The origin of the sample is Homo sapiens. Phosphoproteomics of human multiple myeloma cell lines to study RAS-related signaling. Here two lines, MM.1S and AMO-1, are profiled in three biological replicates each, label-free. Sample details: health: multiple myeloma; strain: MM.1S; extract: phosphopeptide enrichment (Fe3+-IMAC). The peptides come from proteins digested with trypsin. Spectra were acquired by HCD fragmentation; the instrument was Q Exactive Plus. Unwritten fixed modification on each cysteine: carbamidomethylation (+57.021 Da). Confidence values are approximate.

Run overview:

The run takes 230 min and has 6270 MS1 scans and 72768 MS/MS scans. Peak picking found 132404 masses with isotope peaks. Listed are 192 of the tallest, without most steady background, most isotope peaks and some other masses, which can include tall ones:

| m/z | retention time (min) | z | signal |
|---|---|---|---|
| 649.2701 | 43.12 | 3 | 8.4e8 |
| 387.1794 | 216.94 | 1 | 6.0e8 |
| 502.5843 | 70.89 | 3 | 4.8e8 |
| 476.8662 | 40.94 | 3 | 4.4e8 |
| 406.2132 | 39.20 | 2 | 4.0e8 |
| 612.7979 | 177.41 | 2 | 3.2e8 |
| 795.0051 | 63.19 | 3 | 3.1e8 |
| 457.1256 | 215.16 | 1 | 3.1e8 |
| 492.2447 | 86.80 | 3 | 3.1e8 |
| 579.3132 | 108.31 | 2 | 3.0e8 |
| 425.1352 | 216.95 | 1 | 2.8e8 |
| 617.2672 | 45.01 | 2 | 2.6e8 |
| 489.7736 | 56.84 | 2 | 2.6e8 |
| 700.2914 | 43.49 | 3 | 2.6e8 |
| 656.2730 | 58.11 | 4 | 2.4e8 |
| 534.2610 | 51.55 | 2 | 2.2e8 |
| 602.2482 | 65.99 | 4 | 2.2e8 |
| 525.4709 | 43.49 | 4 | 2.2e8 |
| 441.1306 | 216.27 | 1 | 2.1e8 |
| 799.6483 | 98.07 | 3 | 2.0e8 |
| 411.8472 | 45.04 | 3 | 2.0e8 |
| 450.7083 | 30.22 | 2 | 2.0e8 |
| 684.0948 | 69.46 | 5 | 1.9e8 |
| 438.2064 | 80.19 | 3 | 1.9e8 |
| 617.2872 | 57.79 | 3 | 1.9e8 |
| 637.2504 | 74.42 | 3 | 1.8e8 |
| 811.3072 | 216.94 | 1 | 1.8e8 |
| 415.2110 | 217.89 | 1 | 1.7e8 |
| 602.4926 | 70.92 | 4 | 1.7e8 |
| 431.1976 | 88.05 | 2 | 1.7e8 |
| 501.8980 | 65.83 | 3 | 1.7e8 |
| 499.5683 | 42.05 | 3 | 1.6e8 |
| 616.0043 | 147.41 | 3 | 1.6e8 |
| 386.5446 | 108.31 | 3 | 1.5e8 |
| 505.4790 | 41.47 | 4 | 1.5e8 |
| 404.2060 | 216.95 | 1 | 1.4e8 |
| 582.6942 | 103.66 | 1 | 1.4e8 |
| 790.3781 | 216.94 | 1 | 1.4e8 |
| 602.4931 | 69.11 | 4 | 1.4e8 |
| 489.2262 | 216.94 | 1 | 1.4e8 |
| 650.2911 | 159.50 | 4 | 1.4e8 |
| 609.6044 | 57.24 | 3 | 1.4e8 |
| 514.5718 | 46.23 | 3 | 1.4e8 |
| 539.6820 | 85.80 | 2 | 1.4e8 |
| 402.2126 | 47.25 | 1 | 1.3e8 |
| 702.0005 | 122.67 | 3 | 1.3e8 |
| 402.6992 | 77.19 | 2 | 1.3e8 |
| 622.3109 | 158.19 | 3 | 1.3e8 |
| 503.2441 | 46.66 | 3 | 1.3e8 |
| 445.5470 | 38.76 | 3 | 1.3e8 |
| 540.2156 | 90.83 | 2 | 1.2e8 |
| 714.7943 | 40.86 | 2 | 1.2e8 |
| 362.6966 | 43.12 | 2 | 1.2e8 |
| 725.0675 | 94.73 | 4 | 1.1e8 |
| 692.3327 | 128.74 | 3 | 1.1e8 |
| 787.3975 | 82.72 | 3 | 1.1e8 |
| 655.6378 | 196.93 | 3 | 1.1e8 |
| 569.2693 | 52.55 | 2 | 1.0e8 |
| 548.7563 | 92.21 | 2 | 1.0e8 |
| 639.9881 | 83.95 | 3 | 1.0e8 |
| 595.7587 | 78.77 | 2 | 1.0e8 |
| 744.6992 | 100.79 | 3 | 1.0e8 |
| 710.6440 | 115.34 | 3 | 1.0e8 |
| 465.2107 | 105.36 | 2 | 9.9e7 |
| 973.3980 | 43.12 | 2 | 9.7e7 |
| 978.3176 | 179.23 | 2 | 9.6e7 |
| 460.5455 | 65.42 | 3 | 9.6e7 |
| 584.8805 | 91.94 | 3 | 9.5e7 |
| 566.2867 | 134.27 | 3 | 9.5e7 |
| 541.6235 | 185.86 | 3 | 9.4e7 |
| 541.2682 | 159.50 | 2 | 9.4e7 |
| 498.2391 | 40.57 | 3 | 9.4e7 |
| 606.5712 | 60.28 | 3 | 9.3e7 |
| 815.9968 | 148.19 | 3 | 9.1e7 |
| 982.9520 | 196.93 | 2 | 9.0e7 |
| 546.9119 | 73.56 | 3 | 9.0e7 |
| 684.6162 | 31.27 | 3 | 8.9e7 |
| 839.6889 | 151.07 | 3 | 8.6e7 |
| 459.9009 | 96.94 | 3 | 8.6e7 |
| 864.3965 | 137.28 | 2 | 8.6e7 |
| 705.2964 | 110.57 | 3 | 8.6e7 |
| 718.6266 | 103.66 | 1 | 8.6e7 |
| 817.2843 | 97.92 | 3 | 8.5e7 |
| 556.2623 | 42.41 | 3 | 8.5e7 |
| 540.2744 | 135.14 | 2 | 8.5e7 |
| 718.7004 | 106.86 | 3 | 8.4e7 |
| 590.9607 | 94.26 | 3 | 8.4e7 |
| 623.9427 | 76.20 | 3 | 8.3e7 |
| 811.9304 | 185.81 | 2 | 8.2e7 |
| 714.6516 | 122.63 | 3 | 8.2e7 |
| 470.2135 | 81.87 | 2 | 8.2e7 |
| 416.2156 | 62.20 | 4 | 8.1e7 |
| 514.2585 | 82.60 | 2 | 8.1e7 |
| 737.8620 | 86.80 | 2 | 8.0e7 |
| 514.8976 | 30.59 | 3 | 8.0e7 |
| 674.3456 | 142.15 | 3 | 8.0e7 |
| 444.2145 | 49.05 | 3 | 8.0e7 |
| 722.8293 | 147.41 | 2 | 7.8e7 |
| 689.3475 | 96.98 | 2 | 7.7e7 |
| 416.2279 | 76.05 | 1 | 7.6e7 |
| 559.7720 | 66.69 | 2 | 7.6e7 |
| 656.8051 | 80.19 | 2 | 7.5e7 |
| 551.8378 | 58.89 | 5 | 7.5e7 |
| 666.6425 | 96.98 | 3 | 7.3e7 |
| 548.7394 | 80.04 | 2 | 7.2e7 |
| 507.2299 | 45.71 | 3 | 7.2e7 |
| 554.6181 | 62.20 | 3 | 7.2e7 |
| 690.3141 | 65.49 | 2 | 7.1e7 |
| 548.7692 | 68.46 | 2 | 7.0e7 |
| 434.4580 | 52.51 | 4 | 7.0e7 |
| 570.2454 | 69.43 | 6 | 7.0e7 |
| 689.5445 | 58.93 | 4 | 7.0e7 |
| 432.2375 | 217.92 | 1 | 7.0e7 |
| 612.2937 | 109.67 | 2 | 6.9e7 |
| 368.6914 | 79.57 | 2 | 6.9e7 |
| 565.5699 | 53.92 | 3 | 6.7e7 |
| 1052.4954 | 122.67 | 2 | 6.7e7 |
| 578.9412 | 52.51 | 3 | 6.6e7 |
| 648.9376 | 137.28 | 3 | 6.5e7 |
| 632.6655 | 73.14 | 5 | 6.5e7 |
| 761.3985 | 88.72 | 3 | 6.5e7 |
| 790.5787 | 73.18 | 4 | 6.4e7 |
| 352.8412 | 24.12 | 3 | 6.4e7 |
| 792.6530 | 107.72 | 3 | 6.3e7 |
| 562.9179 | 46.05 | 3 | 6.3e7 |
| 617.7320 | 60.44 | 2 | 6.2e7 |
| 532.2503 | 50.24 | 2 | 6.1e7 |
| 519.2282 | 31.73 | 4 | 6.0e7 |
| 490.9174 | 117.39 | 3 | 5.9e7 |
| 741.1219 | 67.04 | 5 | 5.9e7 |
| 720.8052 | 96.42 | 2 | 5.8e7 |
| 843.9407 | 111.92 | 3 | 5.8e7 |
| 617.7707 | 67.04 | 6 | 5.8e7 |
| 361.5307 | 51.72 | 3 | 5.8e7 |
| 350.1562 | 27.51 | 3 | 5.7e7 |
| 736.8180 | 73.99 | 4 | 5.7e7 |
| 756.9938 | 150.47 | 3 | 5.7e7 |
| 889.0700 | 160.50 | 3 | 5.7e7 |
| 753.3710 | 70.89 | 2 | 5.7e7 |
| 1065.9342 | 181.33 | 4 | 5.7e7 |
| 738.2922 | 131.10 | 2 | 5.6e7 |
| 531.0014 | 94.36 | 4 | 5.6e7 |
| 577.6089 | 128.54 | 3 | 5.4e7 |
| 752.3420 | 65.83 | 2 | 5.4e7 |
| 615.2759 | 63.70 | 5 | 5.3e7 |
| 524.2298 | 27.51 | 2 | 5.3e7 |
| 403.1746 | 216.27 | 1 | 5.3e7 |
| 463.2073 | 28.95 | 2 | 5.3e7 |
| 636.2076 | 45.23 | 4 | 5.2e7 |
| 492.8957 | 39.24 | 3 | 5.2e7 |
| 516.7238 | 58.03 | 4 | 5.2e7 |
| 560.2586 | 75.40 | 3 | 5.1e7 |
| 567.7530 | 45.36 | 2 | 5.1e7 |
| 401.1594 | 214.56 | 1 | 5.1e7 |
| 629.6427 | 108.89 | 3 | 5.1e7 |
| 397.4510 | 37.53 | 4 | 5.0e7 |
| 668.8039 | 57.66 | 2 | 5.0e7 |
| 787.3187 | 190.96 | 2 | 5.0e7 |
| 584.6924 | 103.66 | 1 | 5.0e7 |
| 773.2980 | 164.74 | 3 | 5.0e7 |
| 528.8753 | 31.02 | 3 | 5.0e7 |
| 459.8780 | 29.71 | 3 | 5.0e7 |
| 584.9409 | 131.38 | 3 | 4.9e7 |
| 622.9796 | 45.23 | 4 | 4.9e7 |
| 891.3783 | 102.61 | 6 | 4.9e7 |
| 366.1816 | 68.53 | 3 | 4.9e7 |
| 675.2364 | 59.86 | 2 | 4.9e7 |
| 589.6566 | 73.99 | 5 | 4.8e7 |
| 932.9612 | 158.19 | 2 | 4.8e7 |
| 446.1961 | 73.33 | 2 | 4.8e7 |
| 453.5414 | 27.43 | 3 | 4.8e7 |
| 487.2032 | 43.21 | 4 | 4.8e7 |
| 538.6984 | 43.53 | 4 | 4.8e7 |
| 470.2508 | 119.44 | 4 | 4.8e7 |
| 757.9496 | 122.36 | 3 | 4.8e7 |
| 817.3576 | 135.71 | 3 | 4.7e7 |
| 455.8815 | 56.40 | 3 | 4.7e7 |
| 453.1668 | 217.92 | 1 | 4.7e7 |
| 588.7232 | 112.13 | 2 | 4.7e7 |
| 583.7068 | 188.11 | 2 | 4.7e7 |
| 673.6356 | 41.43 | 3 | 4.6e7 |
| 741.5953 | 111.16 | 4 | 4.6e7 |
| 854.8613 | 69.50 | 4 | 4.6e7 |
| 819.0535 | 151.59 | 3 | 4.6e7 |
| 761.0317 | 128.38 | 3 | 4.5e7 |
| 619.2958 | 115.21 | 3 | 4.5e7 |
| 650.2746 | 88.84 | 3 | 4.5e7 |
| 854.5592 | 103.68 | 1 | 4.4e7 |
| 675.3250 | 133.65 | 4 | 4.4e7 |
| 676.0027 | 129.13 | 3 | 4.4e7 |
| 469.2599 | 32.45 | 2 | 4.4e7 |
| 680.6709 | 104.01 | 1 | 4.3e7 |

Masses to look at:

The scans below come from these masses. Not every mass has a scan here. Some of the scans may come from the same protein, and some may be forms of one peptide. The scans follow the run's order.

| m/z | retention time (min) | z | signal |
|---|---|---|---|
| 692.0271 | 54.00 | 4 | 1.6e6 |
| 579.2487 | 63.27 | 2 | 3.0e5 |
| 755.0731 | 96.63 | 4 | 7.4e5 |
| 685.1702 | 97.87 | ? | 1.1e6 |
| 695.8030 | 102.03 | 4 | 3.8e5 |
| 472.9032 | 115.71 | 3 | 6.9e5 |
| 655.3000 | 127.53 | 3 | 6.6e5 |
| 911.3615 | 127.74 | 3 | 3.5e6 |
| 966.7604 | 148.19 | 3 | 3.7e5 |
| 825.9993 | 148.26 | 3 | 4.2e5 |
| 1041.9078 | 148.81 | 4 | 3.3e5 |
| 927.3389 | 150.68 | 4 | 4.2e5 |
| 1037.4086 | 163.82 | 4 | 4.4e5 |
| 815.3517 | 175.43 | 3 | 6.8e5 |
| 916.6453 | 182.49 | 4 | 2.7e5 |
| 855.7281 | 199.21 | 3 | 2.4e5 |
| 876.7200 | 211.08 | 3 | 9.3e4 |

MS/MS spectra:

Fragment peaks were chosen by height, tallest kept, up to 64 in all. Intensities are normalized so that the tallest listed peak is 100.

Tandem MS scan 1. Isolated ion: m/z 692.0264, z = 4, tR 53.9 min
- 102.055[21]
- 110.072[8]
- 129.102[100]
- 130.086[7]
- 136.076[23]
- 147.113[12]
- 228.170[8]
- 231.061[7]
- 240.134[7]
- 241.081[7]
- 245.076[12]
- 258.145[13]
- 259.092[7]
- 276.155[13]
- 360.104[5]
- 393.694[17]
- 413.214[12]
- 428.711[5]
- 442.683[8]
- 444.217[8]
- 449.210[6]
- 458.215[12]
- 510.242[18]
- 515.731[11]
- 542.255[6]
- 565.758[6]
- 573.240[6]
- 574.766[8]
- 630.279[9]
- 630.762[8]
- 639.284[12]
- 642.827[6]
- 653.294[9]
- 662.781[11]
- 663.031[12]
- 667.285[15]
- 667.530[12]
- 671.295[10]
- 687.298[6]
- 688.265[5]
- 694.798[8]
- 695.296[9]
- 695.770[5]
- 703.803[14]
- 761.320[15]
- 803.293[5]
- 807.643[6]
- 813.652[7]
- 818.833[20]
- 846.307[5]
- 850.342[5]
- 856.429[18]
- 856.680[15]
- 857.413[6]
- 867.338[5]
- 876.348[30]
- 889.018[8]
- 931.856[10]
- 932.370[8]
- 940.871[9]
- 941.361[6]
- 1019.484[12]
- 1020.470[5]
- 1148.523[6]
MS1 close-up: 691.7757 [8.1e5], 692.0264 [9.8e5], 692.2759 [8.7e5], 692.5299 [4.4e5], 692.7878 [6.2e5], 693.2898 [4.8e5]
Fragment ions: no assignments
Best candidate: not identified

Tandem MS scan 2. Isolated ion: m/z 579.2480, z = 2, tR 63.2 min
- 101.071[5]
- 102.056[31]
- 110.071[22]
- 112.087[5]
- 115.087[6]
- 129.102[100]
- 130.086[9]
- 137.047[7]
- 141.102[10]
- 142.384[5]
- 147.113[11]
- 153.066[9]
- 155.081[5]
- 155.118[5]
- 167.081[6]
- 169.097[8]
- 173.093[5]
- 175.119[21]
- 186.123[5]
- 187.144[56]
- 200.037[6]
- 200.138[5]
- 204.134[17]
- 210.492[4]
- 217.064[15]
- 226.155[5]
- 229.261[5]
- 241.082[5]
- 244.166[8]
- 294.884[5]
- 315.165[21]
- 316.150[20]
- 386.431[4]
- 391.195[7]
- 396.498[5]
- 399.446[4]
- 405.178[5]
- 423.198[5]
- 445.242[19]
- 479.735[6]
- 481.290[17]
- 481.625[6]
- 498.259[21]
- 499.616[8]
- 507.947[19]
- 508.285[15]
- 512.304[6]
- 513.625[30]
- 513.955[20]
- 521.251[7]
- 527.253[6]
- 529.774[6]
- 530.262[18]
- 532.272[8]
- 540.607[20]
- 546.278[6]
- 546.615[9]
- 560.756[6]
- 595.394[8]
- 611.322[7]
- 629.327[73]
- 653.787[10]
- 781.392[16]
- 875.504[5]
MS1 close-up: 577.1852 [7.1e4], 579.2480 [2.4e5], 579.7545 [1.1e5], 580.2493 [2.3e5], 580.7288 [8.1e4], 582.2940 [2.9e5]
Fragment ions: [(147.113, "y1"), (204.134, "y2"), (445.242, "y5"), (532.272, "y6"), (629.327, "y7"), (315.165, "y7++"), (129.102, "y1-H2O"), (130.086, "y1-NH3"), (186.123, "y2-H2O"), (611.322, "y7-H2O"), (423.198, "y9-H3PO4++"), (479.735, "y10-H3PO4++"), (187.144, "a2"), (530.262, "p-H3PO4++")]
Best candidate: TLS(ph)M(ox)PSGPSGK (0.98)
Protein: Guanine nucleotide exchange factor subunit RIC1 (RIC1, Q4ADV7)

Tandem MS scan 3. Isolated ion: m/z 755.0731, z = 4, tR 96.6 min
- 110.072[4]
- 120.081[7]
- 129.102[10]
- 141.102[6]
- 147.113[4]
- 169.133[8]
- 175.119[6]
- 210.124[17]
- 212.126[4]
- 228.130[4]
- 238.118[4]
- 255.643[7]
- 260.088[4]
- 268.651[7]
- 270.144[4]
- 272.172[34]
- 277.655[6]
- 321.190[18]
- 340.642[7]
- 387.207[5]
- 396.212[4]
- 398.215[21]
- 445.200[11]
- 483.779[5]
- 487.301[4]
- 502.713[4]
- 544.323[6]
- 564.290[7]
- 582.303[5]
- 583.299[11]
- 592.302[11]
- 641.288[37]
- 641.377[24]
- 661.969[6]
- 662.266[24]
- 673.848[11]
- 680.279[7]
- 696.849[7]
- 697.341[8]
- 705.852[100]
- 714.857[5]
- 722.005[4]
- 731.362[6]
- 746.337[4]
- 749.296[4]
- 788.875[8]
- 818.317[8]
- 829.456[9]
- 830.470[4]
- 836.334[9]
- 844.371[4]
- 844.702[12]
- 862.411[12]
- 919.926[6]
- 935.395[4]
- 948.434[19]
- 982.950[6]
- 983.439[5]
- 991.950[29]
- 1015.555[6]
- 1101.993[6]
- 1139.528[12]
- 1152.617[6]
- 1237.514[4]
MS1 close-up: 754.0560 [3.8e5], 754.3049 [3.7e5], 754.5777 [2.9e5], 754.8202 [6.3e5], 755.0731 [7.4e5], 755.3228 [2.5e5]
Fragment ions: [(147.113, "y1"), (487.301, "y4"), (544.323, "y5"), (641.377, "y6"), (321.190, "y6++"), (829.456, "y8"), (1015.555, "y10"), (1152.617, "y11"), (673.848, "y13++"), (731.362, "y14++"), (788.875, "y15++"), (862.411, "y16++"), (919.926, "y17++"), (948.434, "y18++"), (991.950, "y19++"), (680.279, "b6"), (340.642, "b6++"), (129.102, "y1-H2O"), (982.950, "y19-H2O++"), (983.439, "y19-NH3++"), (398.215, "b4-H3PO4"), (582.303, "b6-H3PO4"), (662.266, "b6-H2O"), (749.296, "b7-H3PO4"), (836.334, "b8-H3PO4"), (935.395, "b9-H3PO4"), (260.088, "internal SGD"), (110.072, "immonium H"), (120.081, "immonium F")]
Best candidate: RATS(ph)PSS(ph)SVSGDFDDGHHSVSTPGPSRK selected as M+2 (0.60); else RATS(ph)PSSS(ph)VSGDFDDGHHSVSTPGPSRK selected as M+2 (0.20); else RAT(ph)SPSS(ph)SVSGDFDDGHHSVSTPGPSRK selected as M+2 (0.10)
The peaks do not settle the modification site.
Protein: Protein polybromo-1 (PBRM1, Q86U86)

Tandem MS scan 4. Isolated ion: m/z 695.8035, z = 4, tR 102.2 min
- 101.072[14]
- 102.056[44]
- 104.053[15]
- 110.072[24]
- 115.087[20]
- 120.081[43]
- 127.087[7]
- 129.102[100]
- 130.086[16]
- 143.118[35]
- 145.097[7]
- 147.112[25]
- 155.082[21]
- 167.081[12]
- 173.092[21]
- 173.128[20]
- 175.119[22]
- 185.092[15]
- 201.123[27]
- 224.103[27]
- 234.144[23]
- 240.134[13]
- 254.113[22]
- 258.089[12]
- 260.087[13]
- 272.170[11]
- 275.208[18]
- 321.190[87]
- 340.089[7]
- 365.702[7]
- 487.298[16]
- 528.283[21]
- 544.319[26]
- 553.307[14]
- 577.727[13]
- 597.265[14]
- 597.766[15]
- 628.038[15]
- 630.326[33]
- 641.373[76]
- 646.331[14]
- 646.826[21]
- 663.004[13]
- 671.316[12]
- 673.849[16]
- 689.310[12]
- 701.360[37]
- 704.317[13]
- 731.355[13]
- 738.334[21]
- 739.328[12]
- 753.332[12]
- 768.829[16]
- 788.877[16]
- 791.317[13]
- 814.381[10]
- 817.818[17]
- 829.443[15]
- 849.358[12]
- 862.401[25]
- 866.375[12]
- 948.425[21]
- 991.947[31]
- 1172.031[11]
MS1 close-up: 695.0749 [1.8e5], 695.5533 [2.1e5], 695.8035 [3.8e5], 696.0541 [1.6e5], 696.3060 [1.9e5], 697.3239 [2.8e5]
Fragment ions: [(147.112, "y1"), (487.298, "y4"), (544.319, "y5"), (641.373, "y6"), (321.190, "y6++"), (829.443, "y8"), (673.849, "y13++"), (731.355, "y14++"), (788.877, "y15++"), (862.401, "y16++"), (948.425, "y18++"), (991.947, "y19++"), (1172.031, "y23++"), (173.092, "b2"), (340.089, "b3"), (129.102, "y1-H2O"), (130.086, "y1-NH3"), (155.082, "b2-H2O"), (145.097, "a2"), (260.087, "internal SGD"), (110.072, "immonium H"), (120.081, "immonium F")]
Best candidate: ATS(ph)PSSSVSGDFDDGHHSVSTPGPSRK selected as M+1 (0.90)
Protein: Protein polybromo-1 (PBRM1, Q86U86)

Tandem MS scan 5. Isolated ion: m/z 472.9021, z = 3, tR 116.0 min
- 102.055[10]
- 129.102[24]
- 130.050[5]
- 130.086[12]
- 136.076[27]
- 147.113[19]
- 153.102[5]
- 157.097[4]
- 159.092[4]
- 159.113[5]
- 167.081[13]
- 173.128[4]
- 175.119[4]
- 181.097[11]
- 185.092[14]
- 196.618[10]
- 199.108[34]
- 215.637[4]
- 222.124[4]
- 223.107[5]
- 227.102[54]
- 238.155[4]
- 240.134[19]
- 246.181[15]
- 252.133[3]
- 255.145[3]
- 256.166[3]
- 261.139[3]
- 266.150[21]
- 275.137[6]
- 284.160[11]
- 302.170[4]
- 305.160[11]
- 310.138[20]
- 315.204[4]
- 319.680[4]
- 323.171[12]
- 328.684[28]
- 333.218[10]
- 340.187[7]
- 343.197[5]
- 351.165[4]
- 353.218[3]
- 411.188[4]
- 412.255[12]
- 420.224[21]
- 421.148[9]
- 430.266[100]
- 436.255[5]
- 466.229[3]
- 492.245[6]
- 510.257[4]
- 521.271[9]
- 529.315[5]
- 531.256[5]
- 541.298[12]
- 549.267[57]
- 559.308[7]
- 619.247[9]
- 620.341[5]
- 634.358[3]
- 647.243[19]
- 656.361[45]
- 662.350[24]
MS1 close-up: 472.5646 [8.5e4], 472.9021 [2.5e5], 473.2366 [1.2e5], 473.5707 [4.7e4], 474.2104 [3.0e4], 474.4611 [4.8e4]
Fragment ions: [(147.113, "y1"), (246.181, "y2"), (521.271, "y5"), (261.139, "y5++"), (634.358, "y6"), (129.102, "y1-H2O"), (130.086, "y1-NH3"), (252.133, "y5-H2O++")]
Best candidate: NGVVVFS(ph)LGSMVK (0.55)
Protein: UDP-glucuronosyltransferase 2A2 (UGT2A2, P0DTE5), if the peptide is right

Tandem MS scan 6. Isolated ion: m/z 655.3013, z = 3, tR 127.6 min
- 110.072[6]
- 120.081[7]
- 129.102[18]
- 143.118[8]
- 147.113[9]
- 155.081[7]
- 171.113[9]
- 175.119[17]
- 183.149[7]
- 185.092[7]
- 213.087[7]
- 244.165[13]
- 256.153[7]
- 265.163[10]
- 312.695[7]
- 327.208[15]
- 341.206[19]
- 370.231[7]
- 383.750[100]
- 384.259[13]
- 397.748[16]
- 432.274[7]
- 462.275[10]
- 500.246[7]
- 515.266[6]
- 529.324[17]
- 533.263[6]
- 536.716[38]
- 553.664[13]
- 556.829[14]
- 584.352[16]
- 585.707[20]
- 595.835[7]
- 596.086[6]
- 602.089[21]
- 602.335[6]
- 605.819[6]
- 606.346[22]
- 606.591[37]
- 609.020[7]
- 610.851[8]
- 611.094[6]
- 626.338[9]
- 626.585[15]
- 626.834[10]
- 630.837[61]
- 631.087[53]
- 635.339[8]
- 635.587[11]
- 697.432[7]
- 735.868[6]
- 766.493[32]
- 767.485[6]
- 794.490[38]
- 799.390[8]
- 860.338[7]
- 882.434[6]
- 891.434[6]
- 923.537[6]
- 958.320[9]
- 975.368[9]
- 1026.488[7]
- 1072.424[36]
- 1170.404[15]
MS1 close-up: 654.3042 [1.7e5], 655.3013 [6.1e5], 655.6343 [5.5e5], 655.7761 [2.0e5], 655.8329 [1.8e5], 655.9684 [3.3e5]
Fragment ions: [(147.113, "y1"), (244.165, "y2"), (958.320, "y8"), (1170.404, "y10"), (585.707, "y10++"), (584.352, "b5"), (341.206, "b6++"), (794.490, "b7"), (397.748, "b7++"), (129.102, "y1-H2O"), (515.266, "y5-H3PO4"), (860.338, "y8-H3PO4"), (975.368, "y9-H3PO4"), (1072.424, "y10-H3PO4"), (536.716, "y10-H3PO4++"), (766.493, "a7")]
Best candidate: RKELGPLPDDDDMAS(ph)PK (0.99)
Protein: Protein polybromo-1 (PBRM1, Q86U86)

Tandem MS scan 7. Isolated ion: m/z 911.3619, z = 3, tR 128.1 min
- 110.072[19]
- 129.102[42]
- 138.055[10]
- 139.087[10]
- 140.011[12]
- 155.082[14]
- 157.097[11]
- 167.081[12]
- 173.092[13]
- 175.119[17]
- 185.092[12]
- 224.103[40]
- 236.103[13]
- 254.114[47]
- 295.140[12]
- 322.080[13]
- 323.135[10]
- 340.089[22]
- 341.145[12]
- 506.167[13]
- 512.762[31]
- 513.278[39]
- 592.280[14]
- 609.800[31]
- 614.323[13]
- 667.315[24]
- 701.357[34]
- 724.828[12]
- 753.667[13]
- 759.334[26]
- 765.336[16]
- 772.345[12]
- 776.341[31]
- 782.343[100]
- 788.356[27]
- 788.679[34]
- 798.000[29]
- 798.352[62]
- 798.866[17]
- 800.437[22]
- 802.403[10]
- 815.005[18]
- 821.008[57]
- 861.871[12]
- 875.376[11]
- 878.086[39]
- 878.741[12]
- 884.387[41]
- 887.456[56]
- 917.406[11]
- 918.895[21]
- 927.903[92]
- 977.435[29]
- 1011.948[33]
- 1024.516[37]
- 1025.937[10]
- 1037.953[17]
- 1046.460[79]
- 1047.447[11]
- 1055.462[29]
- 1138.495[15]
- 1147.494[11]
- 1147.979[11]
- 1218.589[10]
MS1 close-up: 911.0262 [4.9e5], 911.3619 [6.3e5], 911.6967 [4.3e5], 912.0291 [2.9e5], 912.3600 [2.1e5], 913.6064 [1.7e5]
Fragment ions: [(175.119, "y1"), (513.278, "y5"), (614.323, "y6"), (701.357, "y7"), (887.456, "y9"), (1024.516, "y10"), (512.762, "y10++"), (1218.589, "y12"), (609.800, "y12++"), (667.315, "y13++"), (724.828, "y14++"), (884.387, "y17++"), (927.903, "y18++"), (977.435, "y19++"), (798.000, "y23+++"), (173.092, "b2"), (340.089, "b3"), (875.376, "y17-H2O++"), (918.895, "y18-H2O++"), (1011.948, "y20-H3PO4++"), (1055.462, "y21-H3PO4++"), (155.082, "b2-H2O"), (322.080, "b3-H2O"), (506.167, "b5-H2O"), (157.097, "internal PS-CO"), (167.081, "internal PS-H2O"), (185.092, "internal PS"), (110.072, "immonium H")]
Best candidate: ATS(ph)PSSS(ph)VSGDFDDGHHSVSTPGPSR selected as M+1 (0.85); else ATS(ph)PSS(ph)SVSGDFDDGHHSVSTPGPSR selected as M+1 (0.05)
The peaks do not settle the modification site.
Protein: Protein polybromo-1 (PBRM1, Q86U86)

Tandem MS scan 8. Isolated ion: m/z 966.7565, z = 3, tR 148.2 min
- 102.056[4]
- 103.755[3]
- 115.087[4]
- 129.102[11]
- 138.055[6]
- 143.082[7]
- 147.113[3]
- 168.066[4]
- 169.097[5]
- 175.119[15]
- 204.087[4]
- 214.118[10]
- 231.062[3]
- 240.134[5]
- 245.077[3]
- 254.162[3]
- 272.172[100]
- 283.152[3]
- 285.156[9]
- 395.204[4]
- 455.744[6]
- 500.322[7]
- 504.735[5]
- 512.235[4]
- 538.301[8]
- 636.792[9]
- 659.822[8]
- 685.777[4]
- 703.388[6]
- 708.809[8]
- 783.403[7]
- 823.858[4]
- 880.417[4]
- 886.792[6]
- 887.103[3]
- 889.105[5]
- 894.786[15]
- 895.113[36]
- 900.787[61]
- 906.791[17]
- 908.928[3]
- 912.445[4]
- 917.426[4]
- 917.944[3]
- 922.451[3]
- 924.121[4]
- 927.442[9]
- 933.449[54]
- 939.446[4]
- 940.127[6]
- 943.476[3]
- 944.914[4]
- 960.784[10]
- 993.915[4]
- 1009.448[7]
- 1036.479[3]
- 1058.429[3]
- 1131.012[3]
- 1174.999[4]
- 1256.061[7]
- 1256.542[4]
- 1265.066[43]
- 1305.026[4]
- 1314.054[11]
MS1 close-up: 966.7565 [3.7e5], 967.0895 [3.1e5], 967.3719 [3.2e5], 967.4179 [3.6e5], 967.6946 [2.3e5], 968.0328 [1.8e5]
Fragment ions: [(175.119, "y1"), (272.172, "y2"), (783.403, "y7"), (912.445, "y8"), (504.735, "b9++"), (685.777, "b12++"), (993.915, "b18++"), (1058.429, "b19++"), (1256.542, "b23++"), (1314.054, "b24++"), (254.162, "y2-H2O"), (512.235, "y9-H2O++"), (455.744, "b9-H3PO4++"), (636.792, "b12-H3PO4++"), (823.858, "b16-H3PO4++"), (880.417, "b17-H3PO4++"), (1009.448, "b19-H3PO4++"), (1265.066, "b24-H3PO4++"), (102.056, "immonium E")]
Best candidate: RLGRGS(ph)VSDCSDGTSELEEPLGEDPR (0.45); else RLGRGSVS(ph)DCSDGTSELEEPLGEDPR (0.40)
The peaks do not settle the modification site.
Protein: ETS domain-containing transcription factor ERF (ERF, P50548)

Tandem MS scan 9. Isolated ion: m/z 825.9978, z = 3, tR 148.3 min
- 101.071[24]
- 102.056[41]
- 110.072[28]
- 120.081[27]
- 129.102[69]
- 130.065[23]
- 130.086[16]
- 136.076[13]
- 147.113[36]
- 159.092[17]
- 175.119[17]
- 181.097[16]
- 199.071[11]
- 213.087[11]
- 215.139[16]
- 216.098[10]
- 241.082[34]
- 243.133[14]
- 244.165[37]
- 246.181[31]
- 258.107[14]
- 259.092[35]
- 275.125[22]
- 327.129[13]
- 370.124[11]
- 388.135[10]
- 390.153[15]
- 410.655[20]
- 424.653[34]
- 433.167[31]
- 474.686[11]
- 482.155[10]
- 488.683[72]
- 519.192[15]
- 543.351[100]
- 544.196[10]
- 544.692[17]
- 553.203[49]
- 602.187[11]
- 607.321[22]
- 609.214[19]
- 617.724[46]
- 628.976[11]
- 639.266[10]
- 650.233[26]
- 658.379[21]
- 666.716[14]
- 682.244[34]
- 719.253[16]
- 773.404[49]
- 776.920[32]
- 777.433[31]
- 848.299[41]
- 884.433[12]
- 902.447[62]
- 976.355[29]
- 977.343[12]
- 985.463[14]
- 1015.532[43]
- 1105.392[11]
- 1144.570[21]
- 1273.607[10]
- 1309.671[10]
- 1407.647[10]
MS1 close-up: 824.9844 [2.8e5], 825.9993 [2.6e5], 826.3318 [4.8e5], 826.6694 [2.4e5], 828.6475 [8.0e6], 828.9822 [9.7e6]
Fragment ions: [(147.113, "y1"), (246.181, "y2"), (543.351, "y5"), (658.379, "y6"), (773.404, "y7"), (902.447, "y8"), (1015.532, "y9"), (1144.570, "y10"), (1273.607, "y11"), (275.125, "b2"), (390.153, "b3"), (519.192, "b4"), (650.233, "b5"), (602.187, "b9++"), (666.716, "b10++"), (129.102, "y1-H2O"), (130.086, "y1-NH3"), (215.139, "y4-NH3++"), (884.433, "y8-H2O"), (719.253, "b6-H3PO4"), (848.299, "b7-H3PO4"), (424.653, "b7-H3PO4++"), (976.355, "b8-H3PO4"), (488.683, "b8-H3PO4++"), (1105.392, "b9-H3PO4"), (553.203, "b9-H3PO4++"), (617.724, "b10-H3PO4++"), (682.244, "b11-H3PO4++"), (213.087, "internal DP"), (241.082, "internal EE-H2O"), (243.133, "internal EL"), (258.107, "internal EQ"), (259.092, "internal EE"), (370.124, "internal EEE-H2O"), (388.135, "internal EEE"), (101.071, "immonium Q"), (102.056, "immonium E"), (110.072, "immonium H")]
Best candidate: HHDEMS(ph)EQEEELEDDPTVVK (0.99)
Protein: Mitochondrial transcription rescue factor 1 (MTRES1, Q9P0P8)

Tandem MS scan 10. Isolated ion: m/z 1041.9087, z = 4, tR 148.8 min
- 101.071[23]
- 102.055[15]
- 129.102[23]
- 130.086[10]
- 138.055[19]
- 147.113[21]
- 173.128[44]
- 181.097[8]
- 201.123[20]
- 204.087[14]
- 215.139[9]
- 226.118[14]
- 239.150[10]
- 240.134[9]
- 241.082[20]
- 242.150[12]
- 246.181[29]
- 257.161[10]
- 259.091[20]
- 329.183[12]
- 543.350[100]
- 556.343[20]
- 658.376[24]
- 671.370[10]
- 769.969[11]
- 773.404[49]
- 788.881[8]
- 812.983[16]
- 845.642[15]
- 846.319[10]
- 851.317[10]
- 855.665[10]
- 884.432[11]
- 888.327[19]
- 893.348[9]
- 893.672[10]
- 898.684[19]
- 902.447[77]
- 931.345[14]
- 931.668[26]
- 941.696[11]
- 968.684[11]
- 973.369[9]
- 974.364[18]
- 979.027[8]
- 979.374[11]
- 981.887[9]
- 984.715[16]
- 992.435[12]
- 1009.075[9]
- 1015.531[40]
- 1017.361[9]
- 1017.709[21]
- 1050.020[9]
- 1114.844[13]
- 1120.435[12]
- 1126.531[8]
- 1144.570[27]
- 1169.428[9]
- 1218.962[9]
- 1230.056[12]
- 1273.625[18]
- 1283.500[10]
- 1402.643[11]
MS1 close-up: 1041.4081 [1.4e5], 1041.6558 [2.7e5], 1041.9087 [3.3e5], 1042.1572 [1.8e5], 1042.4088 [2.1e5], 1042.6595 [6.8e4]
Fragment ions: [(147.113, "y1"), (246.181, "y2"), (173.128, "y3++"), (543.350, "y5"), (658.376, "y6"), (773.404, "y7"), (902.447, "y8"), (1015.531, "y9"), (1144.570, "y10"), (1273.625, "y11"), (1402.643, "y12"), (984.715, "y24+++"), (201.123, "b2"), (329.183, "b3"), (556.343, "b5"), (671.370, "b6"), (973.369, "b16++"), (1050.020, "b25+++"), (129.102, "y1-H2O"), (130.086, "y1-NH3"), (215.139, "y4-NH3++"), (884.432, "y8-H2O"), (241.082, "internal EE-H2O"), (242.150, "internal LQ"), (257.161, "internal QK"), (259.091, "internal EE"), (101.071, "immonium Q"), (102.055, "immonium E")]
Best candidate: SLQKVDEEDS(ph)DEESHHDEM(ox)S(ph)EQEEELEDDPTVVK selected as M+2 (0.50); else SLQKVDEEDS(ph)DEES(ph)HHDEM(ox)SEQEEELEDDPTVVK selected as M+2 (0.25); else SLQKVDEEDSDEES(ph)HHDEM(ox)S(ph)EQEEELEDDPTVVK selected as M+2 (0.20)
The peaks do not settle the modification site.
Protein: Mitochondrial transcription rescue factor 1 (MTRES1, Q9P0P8)

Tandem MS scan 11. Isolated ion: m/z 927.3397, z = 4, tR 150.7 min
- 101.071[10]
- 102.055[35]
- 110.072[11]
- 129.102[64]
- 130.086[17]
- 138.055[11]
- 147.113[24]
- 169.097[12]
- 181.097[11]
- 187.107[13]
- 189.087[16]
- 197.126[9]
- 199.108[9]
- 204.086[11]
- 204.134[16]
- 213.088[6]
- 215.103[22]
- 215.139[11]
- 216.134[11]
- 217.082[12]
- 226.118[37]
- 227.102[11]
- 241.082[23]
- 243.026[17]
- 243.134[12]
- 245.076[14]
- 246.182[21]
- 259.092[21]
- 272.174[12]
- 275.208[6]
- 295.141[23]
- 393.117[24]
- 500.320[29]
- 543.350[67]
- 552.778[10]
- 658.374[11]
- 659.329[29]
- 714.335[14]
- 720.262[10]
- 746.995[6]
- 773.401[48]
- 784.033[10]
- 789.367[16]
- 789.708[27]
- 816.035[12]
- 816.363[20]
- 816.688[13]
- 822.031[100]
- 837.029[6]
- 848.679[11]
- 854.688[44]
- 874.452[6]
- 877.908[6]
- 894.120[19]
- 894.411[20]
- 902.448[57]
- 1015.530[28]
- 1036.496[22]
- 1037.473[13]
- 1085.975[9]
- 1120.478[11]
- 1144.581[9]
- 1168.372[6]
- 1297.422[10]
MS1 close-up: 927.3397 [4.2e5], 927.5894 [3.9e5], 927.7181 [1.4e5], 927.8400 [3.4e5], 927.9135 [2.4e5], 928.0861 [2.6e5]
Fragment ions: [(147.113, "y1"), (246.182, "y2"), (543.350, "y5"), (658.374, "y6"), (773.401, "y7"), (902.448, "y8"), (1015.530, "y9"), (1144.581, "y10"), (215.103, "b2"), (129.102, "y1-H2O"), (130.086, "y1-NH3"), (215.139, "y4-NH3++"), (1168.372, "b19-H3PO4++"), (1297.422, "b21-H3PO4++"), (187.107, "a2"), (101.071, "immonium Q"), (102.055, "immonium E"), (110.072, "immonium H")]
Best candidate: VDEEDS(ph)DEESHHDEM(ox)S(ph)EQEEELEDDPTVVK (0.35); else VDEEDS(ph)DEES(ph)HHDEM(ox)SEQEEELEDDPTVVK (0.25); else VDEEDSDEES(ph)HHDEM(ox)S(ph)EQEEELEDDPTVVK (0.25)
The peaks do not settle the modification site.
Protein: Mitochondrial transcription rescue factor 1 (MTRES1, Q9P0P8)

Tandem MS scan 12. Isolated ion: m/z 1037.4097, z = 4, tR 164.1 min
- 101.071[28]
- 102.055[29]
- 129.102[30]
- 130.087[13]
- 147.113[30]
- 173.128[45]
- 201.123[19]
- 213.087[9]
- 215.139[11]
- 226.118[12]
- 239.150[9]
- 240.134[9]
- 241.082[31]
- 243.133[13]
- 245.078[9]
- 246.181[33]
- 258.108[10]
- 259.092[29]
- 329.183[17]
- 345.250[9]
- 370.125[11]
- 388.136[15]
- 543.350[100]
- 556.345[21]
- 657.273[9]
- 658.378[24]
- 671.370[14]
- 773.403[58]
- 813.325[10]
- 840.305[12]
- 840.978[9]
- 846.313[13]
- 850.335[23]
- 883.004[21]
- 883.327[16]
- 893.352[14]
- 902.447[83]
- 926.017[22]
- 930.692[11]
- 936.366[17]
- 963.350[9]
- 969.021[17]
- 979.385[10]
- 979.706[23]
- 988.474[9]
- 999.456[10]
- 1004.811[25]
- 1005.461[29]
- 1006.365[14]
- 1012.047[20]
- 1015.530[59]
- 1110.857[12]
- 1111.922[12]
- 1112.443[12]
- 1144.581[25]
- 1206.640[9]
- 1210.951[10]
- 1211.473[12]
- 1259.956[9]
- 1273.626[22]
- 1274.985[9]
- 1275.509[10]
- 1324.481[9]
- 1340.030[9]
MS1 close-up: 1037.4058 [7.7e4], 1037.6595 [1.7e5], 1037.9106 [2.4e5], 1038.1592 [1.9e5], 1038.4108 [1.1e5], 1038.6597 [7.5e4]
Fragment ions: [(147.113, "y1"), (246.181, "y2"), (345.250, "y3"), (173.128, "y3++"), (543.350, "y5"), (658.378, "y6"), (773.403, "y7"), (902.447, "y8"), (1015.530, "y9"), (1144.581, "y10"), (1273.626, "y11"), (979.385, "y24+++"), (201.123, "b2"), (329.183, "b3"), (556.345, "b5"), (671.370, "b6"), (1211.473, "b10"), (129.102, "y1-H2O"), (130.087, "y1-NH3"), (215.139, "y4-NH3++"), (1259.956, "b21-H3PO4++"), (213.087, "internal DP"), (241.082, "internal EE-H2O"), (243.133, "internal EL"), (245.078, "internal DE"), (258.108, "internal EQ"), (259.092, "internal EE"), (370.125, "internal EEE-H2O"), (388.136, "internal EEE"), (101.071, "immonium Q"), (102.055, "immonium E")]
Best candidate: SLQKVDEEDS(ph)DEES(ph)HHDEMSEQEEELEDDPTVVK (0.45); else SLQKVDEEDS(ph)DEESHHDEMS(ph)EQEEELEDDPTVVK (0.30); else SLQKVDEEDSDEES(ph)HHDEMS(ph)EQEEELEDDPTVVK (0.15)
The peaks do not settle the modification site.
Protein: Mitochondrial transcription rescue factor 1 (MTRES1, Q9P0P8)

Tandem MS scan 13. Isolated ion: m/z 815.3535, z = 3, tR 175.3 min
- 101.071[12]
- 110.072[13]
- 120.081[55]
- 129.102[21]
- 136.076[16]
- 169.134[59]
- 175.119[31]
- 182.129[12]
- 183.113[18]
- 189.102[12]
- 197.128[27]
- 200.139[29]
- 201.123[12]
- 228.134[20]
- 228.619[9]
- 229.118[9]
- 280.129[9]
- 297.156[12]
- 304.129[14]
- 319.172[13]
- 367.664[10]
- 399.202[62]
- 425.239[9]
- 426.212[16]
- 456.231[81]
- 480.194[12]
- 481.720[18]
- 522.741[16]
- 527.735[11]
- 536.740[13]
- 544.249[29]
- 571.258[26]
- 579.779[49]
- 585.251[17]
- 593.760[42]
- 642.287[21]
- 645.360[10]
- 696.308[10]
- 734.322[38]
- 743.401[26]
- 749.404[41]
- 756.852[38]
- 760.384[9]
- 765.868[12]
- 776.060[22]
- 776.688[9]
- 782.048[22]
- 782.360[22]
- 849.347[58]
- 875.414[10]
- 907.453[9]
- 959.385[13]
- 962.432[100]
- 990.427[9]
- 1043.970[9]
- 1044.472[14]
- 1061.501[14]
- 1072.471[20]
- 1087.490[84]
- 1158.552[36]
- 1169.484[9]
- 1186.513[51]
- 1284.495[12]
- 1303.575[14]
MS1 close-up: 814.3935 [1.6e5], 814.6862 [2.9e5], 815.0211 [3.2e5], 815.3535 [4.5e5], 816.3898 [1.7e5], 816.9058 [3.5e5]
Fragment ions: [(1087.490, "y9"), (544.249, "y9++"), (959.385, "b7"), (480.194, "b7++"), (1072.471, "b8"), (536.740, "b8++"), (1186.513, "b9"), (593.760, "b9++"), (129.102, "y1-H2O"), (527.735, "b8-H2O++"), (1169.484, "b9-NH3"), (585.251, "b9-NH3++"), (1044.472, "a8"), (399.202, "internal LNGN"), (120.081, "immonium F"), (136.076, "immonium Y")]
Best candidate: EKYM(ox)EFDLNGNGDIDIM(ox)S(ph)LK (0.60)
Protein: Allograft inflammatory factor 1 (AIF1, P55008), if the peptide is right

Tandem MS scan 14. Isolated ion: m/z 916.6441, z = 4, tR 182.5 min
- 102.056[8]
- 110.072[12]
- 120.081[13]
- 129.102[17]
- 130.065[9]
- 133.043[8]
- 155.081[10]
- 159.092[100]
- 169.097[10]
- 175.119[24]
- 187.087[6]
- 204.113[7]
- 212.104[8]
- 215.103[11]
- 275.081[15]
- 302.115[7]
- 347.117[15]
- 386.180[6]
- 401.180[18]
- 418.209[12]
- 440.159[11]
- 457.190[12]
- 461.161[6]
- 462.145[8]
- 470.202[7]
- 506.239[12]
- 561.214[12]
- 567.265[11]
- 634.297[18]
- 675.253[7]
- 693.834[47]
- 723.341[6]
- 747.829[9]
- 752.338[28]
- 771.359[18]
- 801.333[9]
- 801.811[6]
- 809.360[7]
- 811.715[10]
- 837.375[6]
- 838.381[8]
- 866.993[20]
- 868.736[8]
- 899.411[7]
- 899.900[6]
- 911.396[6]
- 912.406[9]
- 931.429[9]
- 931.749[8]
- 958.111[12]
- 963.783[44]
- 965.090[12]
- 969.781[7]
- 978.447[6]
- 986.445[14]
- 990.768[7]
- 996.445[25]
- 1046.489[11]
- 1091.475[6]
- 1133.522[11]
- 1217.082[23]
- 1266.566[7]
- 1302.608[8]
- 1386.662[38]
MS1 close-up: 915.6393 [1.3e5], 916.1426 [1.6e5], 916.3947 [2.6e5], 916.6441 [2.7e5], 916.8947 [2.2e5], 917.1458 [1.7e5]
Fragment ions: [(175.119, "y1"), (506.239, "y4"), (634.297, "y5"), (771.359, "y6"), (386.180, "y6++"), (899.411, "y7"), (986.445, "y8"), (1133.522, "y9"), (567.265, "y9++"), (1386.662, "y12"), (693.834, "y12++"), (996.445, "y26+++"), (215.103, "b2"), (401.180, "b3"), (561.214, "b4"), (675.253, "b5"), (899.900, "y16-H3PO4++"), (1046.489, "y18-H3PO4++"), (1217.082, "y21-H3PO4++"), (1302.608, "y23-H3PO4++"), (155.081, "internal PG"), (212.104, "internal NP"), (275.081, "internal CN"), (302.115, "internal DW"), (347.117, "internal WC"), (457.190, "internal PGMGN"), (461.161, "internal WCN"), (462.145, "internal DWC"), (102.056, "immonium E"), (110.072, "immonium H"), (120.081, "immonium F"), (133.043, "immonium C(cam)"), (159.092, "immonium W")]
Best candidate: VDWCNPGMGNPMIHRPMS(ph)DPGVFSQHQAMER selected as M+2 (0.98)
Protein: Ankyrin repeat domain-containing protein 17 (ANKRD17, O75179)

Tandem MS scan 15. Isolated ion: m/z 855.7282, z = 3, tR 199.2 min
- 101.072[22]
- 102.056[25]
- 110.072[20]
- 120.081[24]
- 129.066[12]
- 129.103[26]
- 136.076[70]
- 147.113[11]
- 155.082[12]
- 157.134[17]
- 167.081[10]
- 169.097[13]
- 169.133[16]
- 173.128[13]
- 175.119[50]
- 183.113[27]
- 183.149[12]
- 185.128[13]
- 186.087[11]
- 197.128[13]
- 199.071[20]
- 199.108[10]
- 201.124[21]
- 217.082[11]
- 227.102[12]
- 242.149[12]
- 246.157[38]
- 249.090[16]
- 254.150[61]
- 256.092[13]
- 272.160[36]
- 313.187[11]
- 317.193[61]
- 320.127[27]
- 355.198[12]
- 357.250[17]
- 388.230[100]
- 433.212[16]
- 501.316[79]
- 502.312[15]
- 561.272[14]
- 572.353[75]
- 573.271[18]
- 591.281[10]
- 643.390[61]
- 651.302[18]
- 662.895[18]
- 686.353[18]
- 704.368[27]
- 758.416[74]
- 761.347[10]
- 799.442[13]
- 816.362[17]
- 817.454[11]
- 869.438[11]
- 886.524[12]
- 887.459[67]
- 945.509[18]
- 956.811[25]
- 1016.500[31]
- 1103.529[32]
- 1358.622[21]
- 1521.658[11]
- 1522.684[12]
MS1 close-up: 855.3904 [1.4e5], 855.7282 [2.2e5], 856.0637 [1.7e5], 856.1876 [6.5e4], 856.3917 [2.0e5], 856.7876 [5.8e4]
Fragment ions: [(175.119, "y1"), (246.157, "y2"), (317.193, "y3"), (388.230, "y4"), (501.316, "y5"), (572.353, "y6"), (643.390, "y7"), (758.416, "y8"), (887.459, "y9"), (1016.500, "y10"), (1103.529, "y11"), (201.124, "b2"), (272.160, "b3"), (704.368, "b7"), (817.454, "b8"), (945.509, "b9"), (651.302, "y13-H3PO4++"), (1358.622, "y14-H3PO4"), (761.347, "y15-H3PO4++"), (183.113, "b2-H2O"), (254.150, "b3-H2O"), (686.353, "b7-H2O"), (799.442, "b8-H2O"), (173.128, "a2"), (157.134, "internal AI-CO"), (185.128, "internal AI"), (199.071, "internal ES-H2O"), (217.082, "internal ES"), (242.149, "internal LQ"), (249.090, "internal TM(ox)"), (313.187, "internal ALQ"), (320.127, "internal TM(ox)A"), (433.212, "internal AITM(ox)"), (101.072, "immonium Q"), (102.056, "immonium E"), (136.076, "immonium Y")]
Best candidate: LSAITM(ox)ALQYGS(ph)ESEEDAALAAAR selected as M+1 (0.95)
Protein: Protein polybromo-1 (PBRM1, Q86U86)

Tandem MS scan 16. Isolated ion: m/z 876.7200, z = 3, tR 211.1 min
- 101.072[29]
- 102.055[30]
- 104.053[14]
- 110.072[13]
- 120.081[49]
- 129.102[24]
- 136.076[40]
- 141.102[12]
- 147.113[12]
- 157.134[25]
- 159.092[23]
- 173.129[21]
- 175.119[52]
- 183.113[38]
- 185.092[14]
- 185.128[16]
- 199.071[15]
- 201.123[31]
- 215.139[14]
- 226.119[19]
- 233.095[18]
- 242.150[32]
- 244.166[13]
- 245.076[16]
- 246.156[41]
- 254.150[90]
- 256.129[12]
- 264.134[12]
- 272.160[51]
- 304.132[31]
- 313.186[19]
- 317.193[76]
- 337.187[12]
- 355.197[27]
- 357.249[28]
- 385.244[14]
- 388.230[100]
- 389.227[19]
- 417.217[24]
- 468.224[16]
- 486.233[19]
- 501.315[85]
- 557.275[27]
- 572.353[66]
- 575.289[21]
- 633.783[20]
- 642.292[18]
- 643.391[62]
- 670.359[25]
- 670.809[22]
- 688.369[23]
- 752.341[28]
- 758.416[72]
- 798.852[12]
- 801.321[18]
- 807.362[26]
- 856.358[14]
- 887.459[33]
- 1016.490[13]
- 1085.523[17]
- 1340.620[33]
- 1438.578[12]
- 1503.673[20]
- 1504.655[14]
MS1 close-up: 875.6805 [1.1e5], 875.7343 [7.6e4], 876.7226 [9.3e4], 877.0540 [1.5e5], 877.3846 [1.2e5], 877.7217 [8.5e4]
Fragment ions: [(175.119, "y1"), (246.156, "y2"), (317.193, "y3"), (388.230, "y4"), (501.315, "y5"), (572.353, "y6"), (643.391, "y7"), (758.416, "y8"), (887.459, "y9"), (201.123, "b2"), (272.160, "b3"), (385.244, "b4"), (688.369, "b7"), (1085.523, "y11-H3PO4"), (1438.578, "y14-H3PO4"), (801.321, "y15-H3PO4++"), (183.113, "b2-H2O"), (254.150, "b3-H2O"), (670.359, "b7-H2O"), (173.129, "a2"), (244.166, "a3"), (357.249, "a4"), (157.134, "internal AI-CO"), (185.128, "internal AI"), (215.139, "internal IT"), (233.095, "internal TM"), (242.150, "internal LQ"), (245.076, "internal ED"), (304.132, "internal TMA"), (313.186, "internal ALQ"), (417.217, "internal AITM"), (101.072, "immonium Q"), (102.055, "immonium E"), (104.053, "immonium M"), (136.076, "immonium Y")]
Best candidate: LSAITMALQYGS(ph)ES(ph)EEDAALAAAR (0.95)
Protein: Protein polybromo-1 (PBRM1, Q86U86)

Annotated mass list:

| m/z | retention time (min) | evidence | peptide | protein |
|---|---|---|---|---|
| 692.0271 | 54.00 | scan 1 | not assigned | - |
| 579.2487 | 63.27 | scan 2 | TLS(ph)M(ox)PSGPSGK | RIC1 |
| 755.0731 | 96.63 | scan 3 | RATS(ph)PSS(ph)SVSGDFDDGHHSVSTPGPSRK selected as M+2 (site uncertain) | PBRM1 |
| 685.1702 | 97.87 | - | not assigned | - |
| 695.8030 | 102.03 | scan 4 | ATS(ph)PSSSVSGDFDDGHHSVSTPGPSRK selected as M+1 | PBRM1 |
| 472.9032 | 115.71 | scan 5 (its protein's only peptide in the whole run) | NGVVVFS(ph)LGSMVK (uncertain) | UGT2A2, if the peptide is right (rests on one peptide) |
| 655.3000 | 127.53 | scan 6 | RKELGPLPDDDDMAS(ph)PK | PBRM1 |
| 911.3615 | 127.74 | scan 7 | ATS(ph)PSSS(ph)VSGDFDDGHHSVSTPGPSR selected as M+1 (site uncertain) | PBRM1 |
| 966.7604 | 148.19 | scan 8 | RLGRGS(ph)VSDCSDGTSELEEPLGEDPR (site uncertain) | ERF |
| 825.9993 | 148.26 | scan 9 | HHDEMS(ph)EQEEELEDDPTVVK | MTRES1 |
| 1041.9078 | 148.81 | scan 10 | SLQKVDEEDS(ph)DEESHHDEM(ox)S(ph)EQEEELEDDPTVVK selected as M+2 (site uncertain) | MTRES1 |
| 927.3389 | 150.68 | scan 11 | VDEEDS(ph)DEESHHDEM(ox)S(ph)EQEEELEDDPTVVK (site uncertain) | MTRES1 |
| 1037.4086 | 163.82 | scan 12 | SLQKVDEEDS(ph)DEES(ph)HHDEMSEQEEELEDDPTVVK (site uncertain) | MTRES1 |
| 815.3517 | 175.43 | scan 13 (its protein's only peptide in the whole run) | EKYM(ox)EFDLNGNGDIDIM(ox)S(ph)LK (uncertain) | AIF1, if the peptide is right (rests on one peptide) |
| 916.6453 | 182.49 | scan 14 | VDWCNPGMGNPMIHRPMS(ph)DPGVFSQHQAMER selected as M+2 | ANKRD17 |
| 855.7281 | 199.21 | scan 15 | LSAITM(ox)ALQYGS(ph)ESEEDAALAAAR selected as M+1 | PBRM1 |
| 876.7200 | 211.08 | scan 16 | LSAITMALQYGS(ph)ES(ph)EEDAALAAAR | PBRM1 |

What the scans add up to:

- Scans 3, 4, 6, 7, 15 and 16: 5 peptides of Protein polybromo-1 (PBRM1, Q86U86). These scans cover residues 7-34, 342-365 and 622-638 of its 1689 residues.
- Scans 9, 10, 11 and 12: 3 peptides of Mitochondrial transcription rescue factor 1 (MTRES1, Q9P0P8). These scans cover residues 97-130 of its 240 residues.